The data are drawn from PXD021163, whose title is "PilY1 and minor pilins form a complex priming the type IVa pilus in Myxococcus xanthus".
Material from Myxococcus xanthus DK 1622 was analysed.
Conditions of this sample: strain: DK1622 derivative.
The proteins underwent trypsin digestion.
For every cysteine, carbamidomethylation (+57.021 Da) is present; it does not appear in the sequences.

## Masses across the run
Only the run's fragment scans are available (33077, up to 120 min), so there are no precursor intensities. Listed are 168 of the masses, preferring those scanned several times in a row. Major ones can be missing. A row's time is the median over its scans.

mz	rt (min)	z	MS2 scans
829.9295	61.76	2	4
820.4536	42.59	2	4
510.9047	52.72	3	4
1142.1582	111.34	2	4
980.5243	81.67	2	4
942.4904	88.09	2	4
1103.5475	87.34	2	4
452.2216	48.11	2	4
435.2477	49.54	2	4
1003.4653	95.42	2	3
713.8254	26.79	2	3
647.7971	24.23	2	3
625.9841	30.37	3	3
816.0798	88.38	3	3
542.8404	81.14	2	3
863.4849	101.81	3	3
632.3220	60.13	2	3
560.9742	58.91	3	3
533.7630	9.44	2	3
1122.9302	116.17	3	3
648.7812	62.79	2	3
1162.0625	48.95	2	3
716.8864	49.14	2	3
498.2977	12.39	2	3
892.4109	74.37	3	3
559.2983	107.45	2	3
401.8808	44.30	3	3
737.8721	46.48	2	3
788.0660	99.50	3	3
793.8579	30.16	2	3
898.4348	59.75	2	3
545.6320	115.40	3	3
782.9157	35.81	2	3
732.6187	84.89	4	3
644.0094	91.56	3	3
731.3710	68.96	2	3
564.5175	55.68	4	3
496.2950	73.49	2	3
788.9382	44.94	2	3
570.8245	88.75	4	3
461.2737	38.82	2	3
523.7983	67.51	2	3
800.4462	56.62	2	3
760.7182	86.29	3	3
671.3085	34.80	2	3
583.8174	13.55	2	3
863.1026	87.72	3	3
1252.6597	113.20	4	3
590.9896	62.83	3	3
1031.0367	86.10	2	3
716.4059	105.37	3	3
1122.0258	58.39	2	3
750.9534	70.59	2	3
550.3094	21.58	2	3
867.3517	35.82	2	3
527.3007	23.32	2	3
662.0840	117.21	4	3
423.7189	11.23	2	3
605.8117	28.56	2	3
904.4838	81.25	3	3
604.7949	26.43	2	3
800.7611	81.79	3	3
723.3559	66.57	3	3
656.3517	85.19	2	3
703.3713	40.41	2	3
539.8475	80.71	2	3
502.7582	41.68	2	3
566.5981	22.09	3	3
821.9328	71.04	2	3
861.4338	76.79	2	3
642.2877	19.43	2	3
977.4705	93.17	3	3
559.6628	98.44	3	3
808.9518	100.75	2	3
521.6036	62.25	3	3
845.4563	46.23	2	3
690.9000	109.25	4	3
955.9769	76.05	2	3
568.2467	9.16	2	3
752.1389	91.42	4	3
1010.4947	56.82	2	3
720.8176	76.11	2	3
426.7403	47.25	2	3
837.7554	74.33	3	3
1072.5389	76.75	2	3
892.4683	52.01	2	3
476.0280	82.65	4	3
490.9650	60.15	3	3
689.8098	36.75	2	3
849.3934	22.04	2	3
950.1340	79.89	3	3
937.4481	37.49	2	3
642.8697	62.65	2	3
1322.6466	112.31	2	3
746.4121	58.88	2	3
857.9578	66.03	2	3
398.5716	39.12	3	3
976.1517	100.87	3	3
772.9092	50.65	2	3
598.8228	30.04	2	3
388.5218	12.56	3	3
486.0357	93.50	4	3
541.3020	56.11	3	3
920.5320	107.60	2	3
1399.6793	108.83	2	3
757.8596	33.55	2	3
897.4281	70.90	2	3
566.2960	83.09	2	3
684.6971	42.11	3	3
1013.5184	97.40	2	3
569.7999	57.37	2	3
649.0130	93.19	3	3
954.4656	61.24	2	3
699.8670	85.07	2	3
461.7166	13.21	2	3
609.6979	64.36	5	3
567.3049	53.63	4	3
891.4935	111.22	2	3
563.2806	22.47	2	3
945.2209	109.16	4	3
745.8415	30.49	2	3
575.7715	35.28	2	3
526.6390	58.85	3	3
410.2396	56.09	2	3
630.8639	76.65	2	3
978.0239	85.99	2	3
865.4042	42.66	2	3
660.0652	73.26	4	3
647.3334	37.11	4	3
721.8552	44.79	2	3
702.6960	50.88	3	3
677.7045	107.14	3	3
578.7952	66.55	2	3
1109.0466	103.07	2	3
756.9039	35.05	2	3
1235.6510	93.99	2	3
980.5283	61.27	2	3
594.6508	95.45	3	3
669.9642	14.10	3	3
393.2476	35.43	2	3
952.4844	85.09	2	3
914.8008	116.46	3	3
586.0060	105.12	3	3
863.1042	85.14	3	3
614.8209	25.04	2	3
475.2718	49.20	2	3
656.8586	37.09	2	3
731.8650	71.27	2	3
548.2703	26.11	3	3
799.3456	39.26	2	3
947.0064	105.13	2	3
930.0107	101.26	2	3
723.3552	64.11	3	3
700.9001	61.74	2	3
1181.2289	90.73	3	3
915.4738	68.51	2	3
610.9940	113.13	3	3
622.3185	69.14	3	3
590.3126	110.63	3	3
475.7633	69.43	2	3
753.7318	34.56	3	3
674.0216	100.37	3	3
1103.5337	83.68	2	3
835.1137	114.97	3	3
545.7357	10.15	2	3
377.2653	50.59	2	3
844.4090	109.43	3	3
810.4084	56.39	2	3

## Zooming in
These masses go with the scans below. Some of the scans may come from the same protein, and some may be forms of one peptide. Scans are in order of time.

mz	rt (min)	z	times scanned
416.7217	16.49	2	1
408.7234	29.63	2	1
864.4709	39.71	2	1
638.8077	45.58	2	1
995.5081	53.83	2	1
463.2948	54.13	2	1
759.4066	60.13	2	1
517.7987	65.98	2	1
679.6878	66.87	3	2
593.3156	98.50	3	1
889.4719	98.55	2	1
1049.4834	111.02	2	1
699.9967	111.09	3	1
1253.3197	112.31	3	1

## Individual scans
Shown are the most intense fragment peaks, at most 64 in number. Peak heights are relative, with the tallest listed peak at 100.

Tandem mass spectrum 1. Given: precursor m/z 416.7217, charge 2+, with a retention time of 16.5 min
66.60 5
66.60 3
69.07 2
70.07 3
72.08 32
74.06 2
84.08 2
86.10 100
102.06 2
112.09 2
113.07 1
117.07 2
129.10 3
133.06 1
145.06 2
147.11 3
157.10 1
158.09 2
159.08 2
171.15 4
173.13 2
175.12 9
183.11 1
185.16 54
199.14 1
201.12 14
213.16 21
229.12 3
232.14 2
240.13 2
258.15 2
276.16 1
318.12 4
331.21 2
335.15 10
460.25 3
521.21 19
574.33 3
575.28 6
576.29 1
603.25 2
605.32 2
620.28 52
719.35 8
Peptide call: IVVGECR (prob. 0.99)
Source protein: Type II/IV secretion system protein (MXAN_3107, Q1D7R3)
Matched peaks: 175.12 is y(1) | 335.15 is y(2) | 521.21 is y(4) | 620.28 is y(5) | 719.35 is y(6) | 213.16 is b(2) | 158.09 is y(1)-NH3 | 318.12 is y(2)-NH3 | 603.25 is y(5)-NH3 | 185.16 is a(2) | 129.10 is VG-CO internal | 157.10 is VG internal | 171.15 is VV-CO internal | 199.14 is VV internal | 72.08 is imm(V) | 86.10 is imm(L/I) | 102.06 is imm(E) | 112.09 is imm(R-NH3)

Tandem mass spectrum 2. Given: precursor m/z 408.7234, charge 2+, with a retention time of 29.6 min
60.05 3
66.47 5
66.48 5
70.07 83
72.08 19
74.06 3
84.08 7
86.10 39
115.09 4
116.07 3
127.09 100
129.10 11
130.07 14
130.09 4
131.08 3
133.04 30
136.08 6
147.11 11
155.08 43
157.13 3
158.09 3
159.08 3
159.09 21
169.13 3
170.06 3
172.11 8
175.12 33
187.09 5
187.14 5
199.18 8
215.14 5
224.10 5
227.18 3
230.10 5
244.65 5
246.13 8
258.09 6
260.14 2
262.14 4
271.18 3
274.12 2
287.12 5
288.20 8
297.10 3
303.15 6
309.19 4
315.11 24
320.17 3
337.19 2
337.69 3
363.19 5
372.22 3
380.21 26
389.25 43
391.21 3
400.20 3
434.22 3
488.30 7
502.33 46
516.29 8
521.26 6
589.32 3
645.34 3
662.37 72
Peptide call: GPCITIR (prob. 0.99)
Source protein: Type II/IV secretion system protein (MXAN_3107, Q1D7R3)
Matched peaks: 175.12 is y(1) | 288.20 is y(2) | 389.25 is y(3) | 502.33 is y(4) | 662.37 is y(5) | 380.21 is y(6) 2+ | 155.08 is b(2) | 315.11 is b(3) | 158.09 is y(1)-NH3 | 271.18 is y(2)-NH3 | 372.22 is y(3)-NH3 | 645.34 is y(5)-NH3 | 297.10 is b(3)-H2O | 127.09 is a(2) | 287.12 is a(3) | 187.14 is IT-CO internal | 215.14 is IT internal | 230.10 is PC-CO internal | 246.13 is CI-CO internal | 258.09 is PC internal | 274.12 is CI internal | 70.07 is imm(P) | 74.06 is imm(T) | 86.10 is imm(L/I) | 133.04 is imm(C(cam))

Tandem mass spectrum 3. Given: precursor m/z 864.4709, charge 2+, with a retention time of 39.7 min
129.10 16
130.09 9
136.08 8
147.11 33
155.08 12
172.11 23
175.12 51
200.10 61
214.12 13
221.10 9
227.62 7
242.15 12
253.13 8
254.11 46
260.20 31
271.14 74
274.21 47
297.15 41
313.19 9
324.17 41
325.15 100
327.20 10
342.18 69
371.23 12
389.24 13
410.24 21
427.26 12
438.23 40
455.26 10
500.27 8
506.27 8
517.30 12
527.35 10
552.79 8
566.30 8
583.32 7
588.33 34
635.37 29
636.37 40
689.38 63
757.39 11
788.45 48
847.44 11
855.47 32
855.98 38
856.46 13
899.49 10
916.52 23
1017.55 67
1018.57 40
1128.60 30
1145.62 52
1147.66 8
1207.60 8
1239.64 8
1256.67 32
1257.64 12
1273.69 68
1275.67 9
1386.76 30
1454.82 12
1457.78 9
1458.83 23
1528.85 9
Peptide call: QAAALQQTQVTAQEIK (prob. 0.99)
Source protein: Methyl-accepting chemotaxis protein (MXAN_0878, Q1DDY4)
Matched peaks: 147.11 is y(1) | 260.20 is y(2) | 389.24 is y(3) | 517.30 is y(4) | 588.33 is y(5) | 689.38 is y(6) | 788.45 is y(7) | 916.52 is y(8) | 1017.55 is y(9) | 1145.62 is y(10) | 1273.69 is y(11) | 1386.76 is y(12) | 1457.78 is y(13) | 1528.85 is y(14) | 200.10 is b(2) | 271.14 is b(3) | 342.18 is b(4) | 455.26 is b(5) | 583.32 is b(6) | 129.10 is y(1)-H2O | 130.09 is y(1)-NH3 | 371.23 is y(3)-H2O | 500.27 is y(4)-NH3 | 899.49 is y(8)-NH3 | 1128.60 is y(10)-NH3 | 1256.67 is y(11)-NH3 | 253.13 is b(3)-H2O | 254.11 is b(3)-NH3 | 324.17 is b(4)-H2O | 325.15 is b(4)-NH3 | 438.23 is b(5)-NH3 | 566.30 is b(6)-NH3 | 172.11 is a(2) | 427.26 is a(5) | 855.47 is p-H2O 2+ | 214.12 is AAA internal | 242.15 is LQ internal | 313.19 is ALQ internal | 327.20 is AAAL internal | 855.98 is p-H2O 2+ M+1

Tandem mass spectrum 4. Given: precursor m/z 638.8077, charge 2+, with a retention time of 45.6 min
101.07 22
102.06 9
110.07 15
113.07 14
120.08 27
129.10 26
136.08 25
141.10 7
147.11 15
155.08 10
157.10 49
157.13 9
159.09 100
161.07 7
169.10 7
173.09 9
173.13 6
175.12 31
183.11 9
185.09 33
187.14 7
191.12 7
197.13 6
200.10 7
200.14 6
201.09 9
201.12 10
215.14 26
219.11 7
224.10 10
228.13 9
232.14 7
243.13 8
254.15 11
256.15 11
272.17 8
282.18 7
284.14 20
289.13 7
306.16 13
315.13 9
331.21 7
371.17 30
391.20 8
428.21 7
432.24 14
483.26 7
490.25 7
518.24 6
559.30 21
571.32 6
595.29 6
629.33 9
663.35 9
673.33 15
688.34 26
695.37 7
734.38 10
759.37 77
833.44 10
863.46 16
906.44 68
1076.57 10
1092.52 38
Peptide call: SPWFAEAQQGR (prob. 0.99)
Source protein: Methyl-accepting chemotaxis protein (MXAN_0878, Q1DDY4)
Matched peaks: 175.12 is y(1) | 232.14 is y(2) | 559.30 is y(5) | 688.34 is y(6) | 759.37 is y(7) | 906.44 is y(8) | 1092.52 is y(9) | 595.29 is y(10) 2+ | 185.09 is b(2) | 371.17 is b(3) | 518.24 is b(4) | 157.10 is a(2) | 490.25 is a(4) | 173.09 is AE-CO internal | 191.12 is FA-CO internal | 200.10 is AQ internal | 201.09 is AE internal | 219.11 is FA internal | 256.15 is PW-CO internal | 284.14 is PW internal | 101.07 is imm(Q) | 102.06 is imm(E) | 120.08 is imm(F) | 159.09 is imm(W)

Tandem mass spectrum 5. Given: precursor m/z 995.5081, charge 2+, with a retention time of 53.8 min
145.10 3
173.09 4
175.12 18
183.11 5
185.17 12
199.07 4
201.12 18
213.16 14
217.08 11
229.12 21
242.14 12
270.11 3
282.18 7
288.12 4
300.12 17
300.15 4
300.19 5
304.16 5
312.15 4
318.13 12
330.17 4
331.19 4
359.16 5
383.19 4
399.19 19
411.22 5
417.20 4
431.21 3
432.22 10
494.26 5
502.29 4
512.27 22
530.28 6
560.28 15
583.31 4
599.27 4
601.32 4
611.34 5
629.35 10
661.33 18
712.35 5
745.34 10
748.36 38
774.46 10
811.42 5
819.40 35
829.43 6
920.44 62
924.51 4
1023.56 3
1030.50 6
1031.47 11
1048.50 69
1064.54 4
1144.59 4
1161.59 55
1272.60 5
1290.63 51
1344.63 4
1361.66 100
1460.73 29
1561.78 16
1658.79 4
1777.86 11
Peptide call: VLSETVAELQTASTQQER (prob. 0.99)
Source protein: Methyl-accepting chemotaxis protein (MXAN_0878, Q1DDY4)
Matched peaks: 175.12 is y(1) | 304.16 is y(2) | 432.22 is y(3) | 560.28 is y(4) | 661.33 is y(5) | 748.36 is y(6) | 819.40 is y(7) | 920.44 is y(8) | 1048.50 is y(9) | 1161.59 is y(10) | 1290.63 is y(11) | 1361.66 is y(12) | 1460.73 is y(13) | 1561.78 is y(14) | 1777.86 is y(16) | 213.16 is b(2) | 300.19 is b(3) | 530.28 is b(5) | 629.35 is b(6) | 829.43 is b(8) | 1030.50 is y(9)-H2O | 1031.47 is y(9)-NH3 | 1272.60 is y(11)-H2O | 1344.63 is y(12)-NH3 | 282.18 is b(3)-H2O | 411.22 is b(4)-H2O | 512.27 is b(5)-H2O | 611.34 is b(6)-H2O | 811.42 is b(8)-H2O | 924.51 is b(9)-H2O | 185.17 is a(2) | 502.29 is a(5) | 145.10 is TA-CO internal | 173.09 is TA internal | 183.11 is LS-H2O internal | 199.07 is SE-H2O internal | 201.12 is LS internal | 217.08 is SE internal | 300.12 is SET-H2O internal | 300.15 is VAE internal | 312.15 is LSE-H2O internal | 318.13 is SET internal | 330.17 is LSE internal | 417.20 is SETV internal | 431.21 is LSET internal

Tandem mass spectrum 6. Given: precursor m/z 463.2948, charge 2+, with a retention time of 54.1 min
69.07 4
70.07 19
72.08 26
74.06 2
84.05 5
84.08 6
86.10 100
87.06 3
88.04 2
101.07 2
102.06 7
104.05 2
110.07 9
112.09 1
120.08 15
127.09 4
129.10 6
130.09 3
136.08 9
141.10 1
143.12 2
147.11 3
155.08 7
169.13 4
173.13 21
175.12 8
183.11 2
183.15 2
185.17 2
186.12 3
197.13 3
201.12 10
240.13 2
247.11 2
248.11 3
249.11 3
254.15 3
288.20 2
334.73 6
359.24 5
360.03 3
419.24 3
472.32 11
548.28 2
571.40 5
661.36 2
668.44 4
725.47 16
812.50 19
Peptide call: ISGPVLALR (prob. 0.99)
Source protein: Methyl-accepting chemotaxis protein (MXAN_0878, Q1DDY4)
Matched peaks: 175.12 is y(1) | 288.20 is y(2) | 359.24 is y(3) | 472.32 is y(4) | 571.40 is y(5) | 668.44 is y(6) | 334.73 is y(6) 2+ | 725.47 is y(7) | 812.50 is y(8) | 201.12 is b(2) | 183.11 is b(2)-H2O | 240.13 is b(3)-H2O | 173.13 is a(2) | 127.09 is GP-CO internal | 155.08 is GP internal | 169.13 is PV-CO internal | 197.13 is PV internal | 254.15 is GPV internal | 70.07 is imm(P) | 72.08 is imm(V) | 86.10 is imm(L/I) | 112.09 is imm(R-NH3)

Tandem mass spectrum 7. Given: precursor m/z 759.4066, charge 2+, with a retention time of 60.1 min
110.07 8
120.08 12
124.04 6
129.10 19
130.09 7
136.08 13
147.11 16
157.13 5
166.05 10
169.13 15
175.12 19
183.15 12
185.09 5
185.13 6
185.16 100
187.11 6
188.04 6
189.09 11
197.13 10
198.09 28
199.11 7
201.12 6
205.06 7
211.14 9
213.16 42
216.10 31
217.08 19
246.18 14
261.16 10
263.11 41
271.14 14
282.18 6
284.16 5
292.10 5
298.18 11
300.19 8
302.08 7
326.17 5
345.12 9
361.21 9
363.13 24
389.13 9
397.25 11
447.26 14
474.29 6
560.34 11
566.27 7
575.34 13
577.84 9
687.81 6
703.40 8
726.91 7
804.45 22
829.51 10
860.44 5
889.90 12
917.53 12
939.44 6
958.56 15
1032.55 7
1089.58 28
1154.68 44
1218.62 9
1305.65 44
Peptide call: LVSEGDLTQTLDVK (prob. 0.99)
Source protein: Methyl-accepting chemotaxis protein (MXAN_0878, Q1DDY4)
Matched peaks: 147.11 is y(1) | 246.18 is y(2) | 361.21 is y(3) | 474.29 is y(4) | 575.34 is y(5) | 703.40 is y(6) | 804.45 is y(7) | 917.53 is y(8) | 1032.55 is y(9) | 1089.58 is y(10) | 1218.62 is y(11) | 1305.65 is y(12) | 213.16 is b(2) | 300.19 is b(3) | 129.10 is y(1)-H2O | 130.09 is y(1)-NH3 | 282.18 is b(3)-H2O | 185.16 is a(2) | 389.13 is SEGD internal

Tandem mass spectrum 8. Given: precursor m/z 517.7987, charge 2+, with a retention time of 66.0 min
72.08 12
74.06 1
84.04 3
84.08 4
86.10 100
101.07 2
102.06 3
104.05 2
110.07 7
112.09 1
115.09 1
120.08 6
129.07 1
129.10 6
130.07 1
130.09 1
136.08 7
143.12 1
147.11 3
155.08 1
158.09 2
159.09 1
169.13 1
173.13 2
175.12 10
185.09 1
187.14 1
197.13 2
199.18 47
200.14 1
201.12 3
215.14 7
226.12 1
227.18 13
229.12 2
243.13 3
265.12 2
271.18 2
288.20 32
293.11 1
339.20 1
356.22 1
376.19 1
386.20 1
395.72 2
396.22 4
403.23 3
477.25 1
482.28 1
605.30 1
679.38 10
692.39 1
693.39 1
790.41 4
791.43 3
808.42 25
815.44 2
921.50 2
Peptide call: LIEYLDLR (prob. 0.99)
Source protein: Type II/IV secretion system protein (MXAN_3107, Q1D7R3)
Matched peaks: 175.12 is y(1) | 288.20 is y(2) | 403.23 is y(3) | 679.38 is y(5) | 808.42 is y(6) | 921.50 is y(7) | 227.18 is b(2) | 356.22 is b(3) | 158.09 is y(1)-NH3 | 271.18 is y(2)-NH3 | 386.20 is y(3)-NH3 | 790.41 is y(6)-H2O | 199.18 is a(2) | 201.12 is LD-CO internal | 215.14 is IE-CO internal | 229.12 is LD internal | 243.13 is IE internal | 265.12 is EY-CO internal | 293.11 is EY internal | 84.04 is imm(E-H2O) | 86.10 is imm(L/I) | 102.06 is imm(E) | 112.09 is imm(R-NH3) | 136.08 is imm(Y)

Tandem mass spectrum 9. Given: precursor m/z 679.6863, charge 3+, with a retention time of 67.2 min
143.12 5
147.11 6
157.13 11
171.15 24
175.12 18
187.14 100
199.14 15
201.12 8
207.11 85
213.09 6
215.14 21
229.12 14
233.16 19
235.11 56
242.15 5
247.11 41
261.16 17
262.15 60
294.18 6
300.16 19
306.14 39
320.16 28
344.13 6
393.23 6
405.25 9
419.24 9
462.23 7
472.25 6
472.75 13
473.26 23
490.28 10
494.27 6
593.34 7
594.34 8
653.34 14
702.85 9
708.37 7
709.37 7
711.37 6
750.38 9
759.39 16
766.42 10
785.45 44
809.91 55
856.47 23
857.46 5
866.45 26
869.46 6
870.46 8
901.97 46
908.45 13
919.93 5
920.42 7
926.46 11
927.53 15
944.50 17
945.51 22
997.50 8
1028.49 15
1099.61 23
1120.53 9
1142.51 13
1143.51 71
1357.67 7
Peptide call: SFAITLQRPDGTPLYDSR (prob. 0.99)
Source protein: Methyl-accepting chemotaxis protein (MXAN_0878, Q1DDY4)
Matched peaks: 175.12 is y(1) | 262.15 is y(2) | 750.38 is y(6) | 908.45 is y(8) | 1120.53 is y(10) | 702.85 is y(12) 2+ | 759.39 is y(13) 2+ | 809.91 is y(14) 2+ | 866.45 is y(15) 2+ | 901.97 is y(16) 2+ | 235.11 is b(2) | 306.14 is b(3) | 857.46 is y(15)-H2O 2+ | 207.11 is a(2)
Apparently also in the isolation window: TIDGDFDVTAFR, 2+, precursor 678.83. Ions: 215.14 is b(2) | 393.23 is y(3) | 494.27 is y(4) | 593.34 is y(5) | 708.37 is y(6) | 1142.51 is y(10)

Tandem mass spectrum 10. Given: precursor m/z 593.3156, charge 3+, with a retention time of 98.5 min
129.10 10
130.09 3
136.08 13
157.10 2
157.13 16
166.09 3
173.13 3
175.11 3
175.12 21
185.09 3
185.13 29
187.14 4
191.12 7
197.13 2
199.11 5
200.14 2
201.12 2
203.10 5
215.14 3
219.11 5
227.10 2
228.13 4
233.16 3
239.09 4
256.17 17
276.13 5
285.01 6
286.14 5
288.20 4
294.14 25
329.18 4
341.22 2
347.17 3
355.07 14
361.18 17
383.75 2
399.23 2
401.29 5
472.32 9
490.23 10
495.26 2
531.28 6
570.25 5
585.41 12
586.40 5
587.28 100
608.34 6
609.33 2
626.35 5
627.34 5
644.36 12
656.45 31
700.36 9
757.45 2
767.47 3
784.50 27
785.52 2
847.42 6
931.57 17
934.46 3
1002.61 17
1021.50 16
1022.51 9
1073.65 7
Peptide call: TTTLNIISSFIPEGER (prob. 0.99)
Source protein: Type II/IV secretion system protein (MXAN_3107, Q1D7R3)
Matched peaks: 175.12 is y(1) | 361.18 is y(3) | 490.23 is y(4) | 587.28 is y(5) | 294.14 is y(5) 2+ | 700.36 is y(6) | 847.42 is y(7) | 934.46 is y(8) | 1021.50 is y(9) | 203.10 is b(2) | 531.28 is b(5) | 644.36 is b(6) | 757.45 is b(7) | 570.25 is y(5)-NH3 | 185.09 is b(2)-H2O | 286.14 is b(3)-H2O | 399.23 is b(4)-H2O | 626.35 is b(6)-H2O | 627.34 is b(6)-NH3 | 175.11 is a(2) | 173.13 is IS-CO internal | 187.14 is TL-CO internal | 197.13 is TL-H2O internal | 199.11 is PE-CO internal | 200.14 is LN-CO internal | 201.12 is IS internal | 215.14 is TL internal | 227.10 is PE internal | 228.13 is LN internal | 329.18 is TLN internal | 341.22 is LNI internal

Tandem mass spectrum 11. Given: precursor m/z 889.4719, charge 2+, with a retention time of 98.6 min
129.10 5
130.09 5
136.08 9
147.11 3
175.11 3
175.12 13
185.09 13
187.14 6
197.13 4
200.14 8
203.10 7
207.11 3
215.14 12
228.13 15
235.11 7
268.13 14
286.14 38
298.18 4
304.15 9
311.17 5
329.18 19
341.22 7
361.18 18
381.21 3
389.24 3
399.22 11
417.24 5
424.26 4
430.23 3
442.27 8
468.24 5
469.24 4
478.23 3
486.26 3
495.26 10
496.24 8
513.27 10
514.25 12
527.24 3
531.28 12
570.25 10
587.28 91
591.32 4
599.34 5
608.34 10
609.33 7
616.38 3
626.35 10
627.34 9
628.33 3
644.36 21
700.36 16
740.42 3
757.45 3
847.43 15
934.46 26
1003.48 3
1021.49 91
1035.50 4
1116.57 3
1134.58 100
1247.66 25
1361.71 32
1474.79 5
Same neutral mass as scan 10, at another charge and at about the same time. The peaks in common include that scan's b(7), y(1), y(3), y(5), y(6), y(7), y(8) and y(9).
Peptide call: TTTLNIISSFIPEGER (prob. 0.99)
Source protein: Type II/IV secretion system protein (MXAN_3107, Q1D7R3)
Matched peaks: 175.12 is y(1) | 361.18 is y(3) | 587.28 is y(5) | 700.36 is y(6) | 847.43 is y(7) | 934.46 is y(8) | 1021.49 is y(9) | 1134.58 is y(10) | 1247.66 is y(11) | 1361.71 is y(12) | 203.10 is b(2) | 304.15 is b(3) | 417.24 is b(4) | 531.28 is b(5) | 644.36 is b(6) | 757.45 is b(7) | 570.25 is y(5)-NH3 | 1003.48 is y(9)-H2O | 1116.57 is y(10)-H2O | 185.09 is b(2)-H2O | 286.14 is b(3)-H2O | 399.22 is b(4)-H2O | 513.27 is b(5)-H2O | 514.25 is b(5)-NH3 | 626.35 is b(6)-H2O | 627.34 is b(6)-NH3 | 740.42 is b(7)-NH3 | 175.11 is a(2) | 389.24 is a(4) | 187.14 is TL-CO internal | 197.13 is TL-H2O internal | 200.14 is LN-CO internal | 207.11 is SF-CO internal | 215.14 is TL internal | 228.13 is LN internal | 235.11 is SF internal | 311.17 is TLN-H2O internal | 329.18 is TLN internal | 341.22 is LNI internal | 442.27 is TLNI internal

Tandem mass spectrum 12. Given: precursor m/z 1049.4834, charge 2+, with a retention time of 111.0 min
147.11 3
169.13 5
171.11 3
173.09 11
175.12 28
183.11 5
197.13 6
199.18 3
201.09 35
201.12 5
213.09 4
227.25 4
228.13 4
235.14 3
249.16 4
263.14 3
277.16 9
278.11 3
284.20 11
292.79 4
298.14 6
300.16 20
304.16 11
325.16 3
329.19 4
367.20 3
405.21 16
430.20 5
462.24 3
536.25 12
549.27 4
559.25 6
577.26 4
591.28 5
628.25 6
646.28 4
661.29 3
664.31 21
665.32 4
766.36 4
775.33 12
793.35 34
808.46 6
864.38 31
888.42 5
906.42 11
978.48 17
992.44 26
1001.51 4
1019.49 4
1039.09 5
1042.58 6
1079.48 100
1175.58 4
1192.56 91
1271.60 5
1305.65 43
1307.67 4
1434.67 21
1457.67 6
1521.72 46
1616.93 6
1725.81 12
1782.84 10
Peptide call: DSLGGFSEILSQAEQMTER (prob. 0.90)
Source protein: Methyl-accepting chemotaxis protein (MXAN_0878, Q1DDY4)
Matched peaks: 175.12 is y(1) | 304.16 is y(2) | 405.21 is y(3) | 536.25 is y(4) | 864.38 is y(7) | 992.44 is y(8) | 1079.48 is y(9) | 1192.56 is y(10) | 1521.72 is y(13) | 1725.81 is y(15) | 1782.84 is y(16) | 430.20 is b(5) | 577.26 is b(6) | 793.35 is b(8) | 906.42 is b(9) | 1019.49 is b(10) | 1305.65 is b(13) | 1434.67 is b(14) | 298.14 is b(3)-H2O | 559.25 is b(6)-H2O | 646.28 is b(7)-H2O | 775.33 is b(8)-H2O | 888.42 is b(9)-H2O | 1001.51 is b(10)-H2O | 549.27 is a(6) | 171.11 is LG internal | 173.09 is AE-CO internal | 183.11 is SL-H2O internal | 201.09 is AE internal | 201.12 is SL internal | 228.13 is LGG internal

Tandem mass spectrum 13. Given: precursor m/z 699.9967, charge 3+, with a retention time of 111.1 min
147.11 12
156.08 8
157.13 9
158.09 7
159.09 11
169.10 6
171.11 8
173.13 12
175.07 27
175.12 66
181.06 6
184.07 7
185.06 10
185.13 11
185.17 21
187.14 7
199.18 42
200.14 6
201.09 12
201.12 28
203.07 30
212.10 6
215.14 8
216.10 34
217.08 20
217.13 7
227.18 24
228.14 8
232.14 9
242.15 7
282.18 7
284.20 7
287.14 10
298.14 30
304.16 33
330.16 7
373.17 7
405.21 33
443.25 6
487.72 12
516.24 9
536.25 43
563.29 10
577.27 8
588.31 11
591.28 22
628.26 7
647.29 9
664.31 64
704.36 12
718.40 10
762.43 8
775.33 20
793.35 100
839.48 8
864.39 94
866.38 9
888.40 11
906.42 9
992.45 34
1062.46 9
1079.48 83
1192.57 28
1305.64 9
The same neutral mass as scan 12, in a different charge state and at about the same time. Shared peaks include that scan's y(1), y(2), y(3), y(4), y(7), y(8), y(9) and y(10).
Peptide call: DSLGGFSEILSQAEQMTER (prob. 0.99)
Source protein: Methyl-accepting chemotaxis protein (MXAN_0878, Q1DDY4)
Matched peaks: 175.12 is y(1) | 304.16 is y(2) | 405.21 is y(3) | 536.25 is y(4) | 864.39 is y(7) | 992.45 is y(8) | 1079.48 is y(9) | 1192.57 is y(10) | 203.07 is b(2) | 373.17 is b(4) | 906.42 is b(9) | 1305.64 is b(13) | 158.09 is y(1)-NH3 | 287.14 is y(2)-NH3 | 647.29 is y(5)-NH3 | 487.72 is y(8)-H2O 2+ | 1062.46 is y(9)-NH3 | 185.06 is b(2)-H2O | 298.14 is b(3)-H2O | 775.33 is b(8)-H2O | 888.40 is b(9)-H2O | 175.07 is a(2) | 171.11 is LG internal | 173.13 is SL-CO internal | 199.18 is IL-CO internal | 201.09 is AE internal | 201.12 is SL internal | 216.10 is SQ internal | 217.08 is SE internal | 227.18 is IL internal | 228.14 is LGG internal | 330.16 is SEI internal | 443.25 is SEIL internal

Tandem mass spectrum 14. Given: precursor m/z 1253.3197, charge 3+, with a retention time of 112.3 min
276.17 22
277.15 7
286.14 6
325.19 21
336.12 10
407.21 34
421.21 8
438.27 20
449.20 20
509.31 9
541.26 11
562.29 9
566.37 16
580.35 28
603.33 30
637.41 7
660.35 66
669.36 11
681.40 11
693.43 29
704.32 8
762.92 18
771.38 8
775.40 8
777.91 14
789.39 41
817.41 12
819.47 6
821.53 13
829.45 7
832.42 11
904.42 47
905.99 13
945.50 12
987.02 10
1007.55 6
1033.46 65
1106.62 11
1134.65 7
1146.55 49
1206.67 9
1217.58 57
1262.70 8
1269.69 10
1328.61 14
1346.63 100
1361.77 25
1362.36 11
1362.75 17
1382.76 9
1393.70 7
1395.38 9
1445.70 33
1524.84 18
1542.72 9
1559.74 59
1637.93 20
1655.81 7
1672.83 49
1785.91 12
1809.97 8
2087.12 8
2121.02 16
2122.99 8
Peptide call: IAAPQVLKPTDQVYIGDYILNVEALEDEGPVMTR (prob. 0.99)
Source protein: Type II/IV secretion system protein (MXAN_3107, Q1D7R3)
Matched peaks: 276.17 is y(2) | 407.21 is y(3) | 603.33 is y(5) | 660.35 is y(6) | 789.39 is y(7) | 904.42 is y(8) | 1033.46 is y(9) | 1146.55 is y(10) | 1217.58 is y(11) | 1346.63 is y(12) | 1445.70 is y(13) | 1559.74 is y(14) | 1672.83 is y(15) | 1785.91 is y(16) | 2121.02 is y(19) | 580.35 is b(6) | 693.43 is b(7) | 821.53 is b(8) | 1134.65 is b(11) | 1262.70 is b(12) | 1361.77 is b(13) | 681.40 is b(13) 2+ | 1524.84 is b(14) | 762.92 is b(14) 2+ | 1637.93 is b(15) | 819.47 is b(15) 2+ | 1809.97 is b(17) | 987.02 is b(18) 2+ | 1206.67 is b(22) 2+ | 771.38 is y(7)-H2O | 1328.61 is y(12)-H2O | 1542.72 is y(14)-NH3 | 1655.81 is y(15)-NH3 | 286.14 is IGD internal | 325.19 is PQV internal | 336.12 is GDY internal | 438.27 is PQVL internal | 449.20 is YIGD internal | 541.26 is PTDQV internal | 566.37 is PQVLK internal | 704.32 is PTDQVY internal

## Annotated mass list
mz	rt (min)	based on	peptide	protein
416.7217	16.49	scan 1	IVVGECR	Type II/IV secretion system protein (Q1D7R3)
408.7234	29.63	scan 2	GPCITIR	Type II/IV secretion system protein (Q1D7R3)
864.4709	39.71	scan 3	QAAALQQTQVTAQEIK	Methyl-accepting chemotaxis protein (Q1DDY4)
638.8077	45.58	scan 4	SPWFAEAQQGR	Methyl-accepting chemotaxis protein (Q1DDY4)
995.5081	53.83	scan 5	VLSETVAELQTASTQQER	Methyl-accepting chemotaxis protein (Q1DDY4)
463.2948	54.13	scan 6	ISGPVLALR	Methyl-accepting chemotaxis protein (Q1DDY4)
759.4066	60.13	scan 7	LVSEGDLTQTLDVK	Methyl-accepting chemotaxis protein (Q1DDY4)
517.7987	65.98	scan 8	LIEYLDLR	Type II/IV secretion system protein (Q1D7R3)
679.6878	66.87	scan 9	SFAITLQRPDGTPLYDSR	Methyl-accepting chemotaxis protein (Q1DDY4)
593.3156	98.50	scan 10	TTTLNIISSFIPEGER	Type II/IV secretion system protein (Q1D7R3)
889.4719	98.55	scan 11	TTTLNIISSFIPEGER	Type II/IV secretion system protein (Q1D7R3)
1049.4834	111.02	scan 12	DSLGGFSEILSQAEQMTER	Methyl-accepting chemotaxis protein (Q1DDY4)
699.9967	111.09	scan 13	DSLGGFSEILSQAEQMTER	Methyl-accepting chemotaxis protein (Q1DDY4)
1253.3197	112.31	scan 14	IAAPQVLKPTDQVYIGDYILNVEALEDEGPVMTR	Type II/IV secretion system protein (Q1D7R3)

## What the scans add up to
- Scans 1, 2, 8, 10, 11 and 14: 5 peptides of Type II/IV secretion system protein (MXAN_3107, Q1D7R3). These scans cover residues 72-105, 185-192, 332-338, 385-400 and 450-456 of its 595 residues.
- Scans 3, 4, 5, 6, 7, 9, 12 and 13: 7 peptides of Methyl-accepting chemotaxis protein (MXAN_0878, Q1DDY4). These scans cover residues 140-150, 213-230, 302-310, 316-329, 362-379, 384-399 and 432-450 of its 631 residues.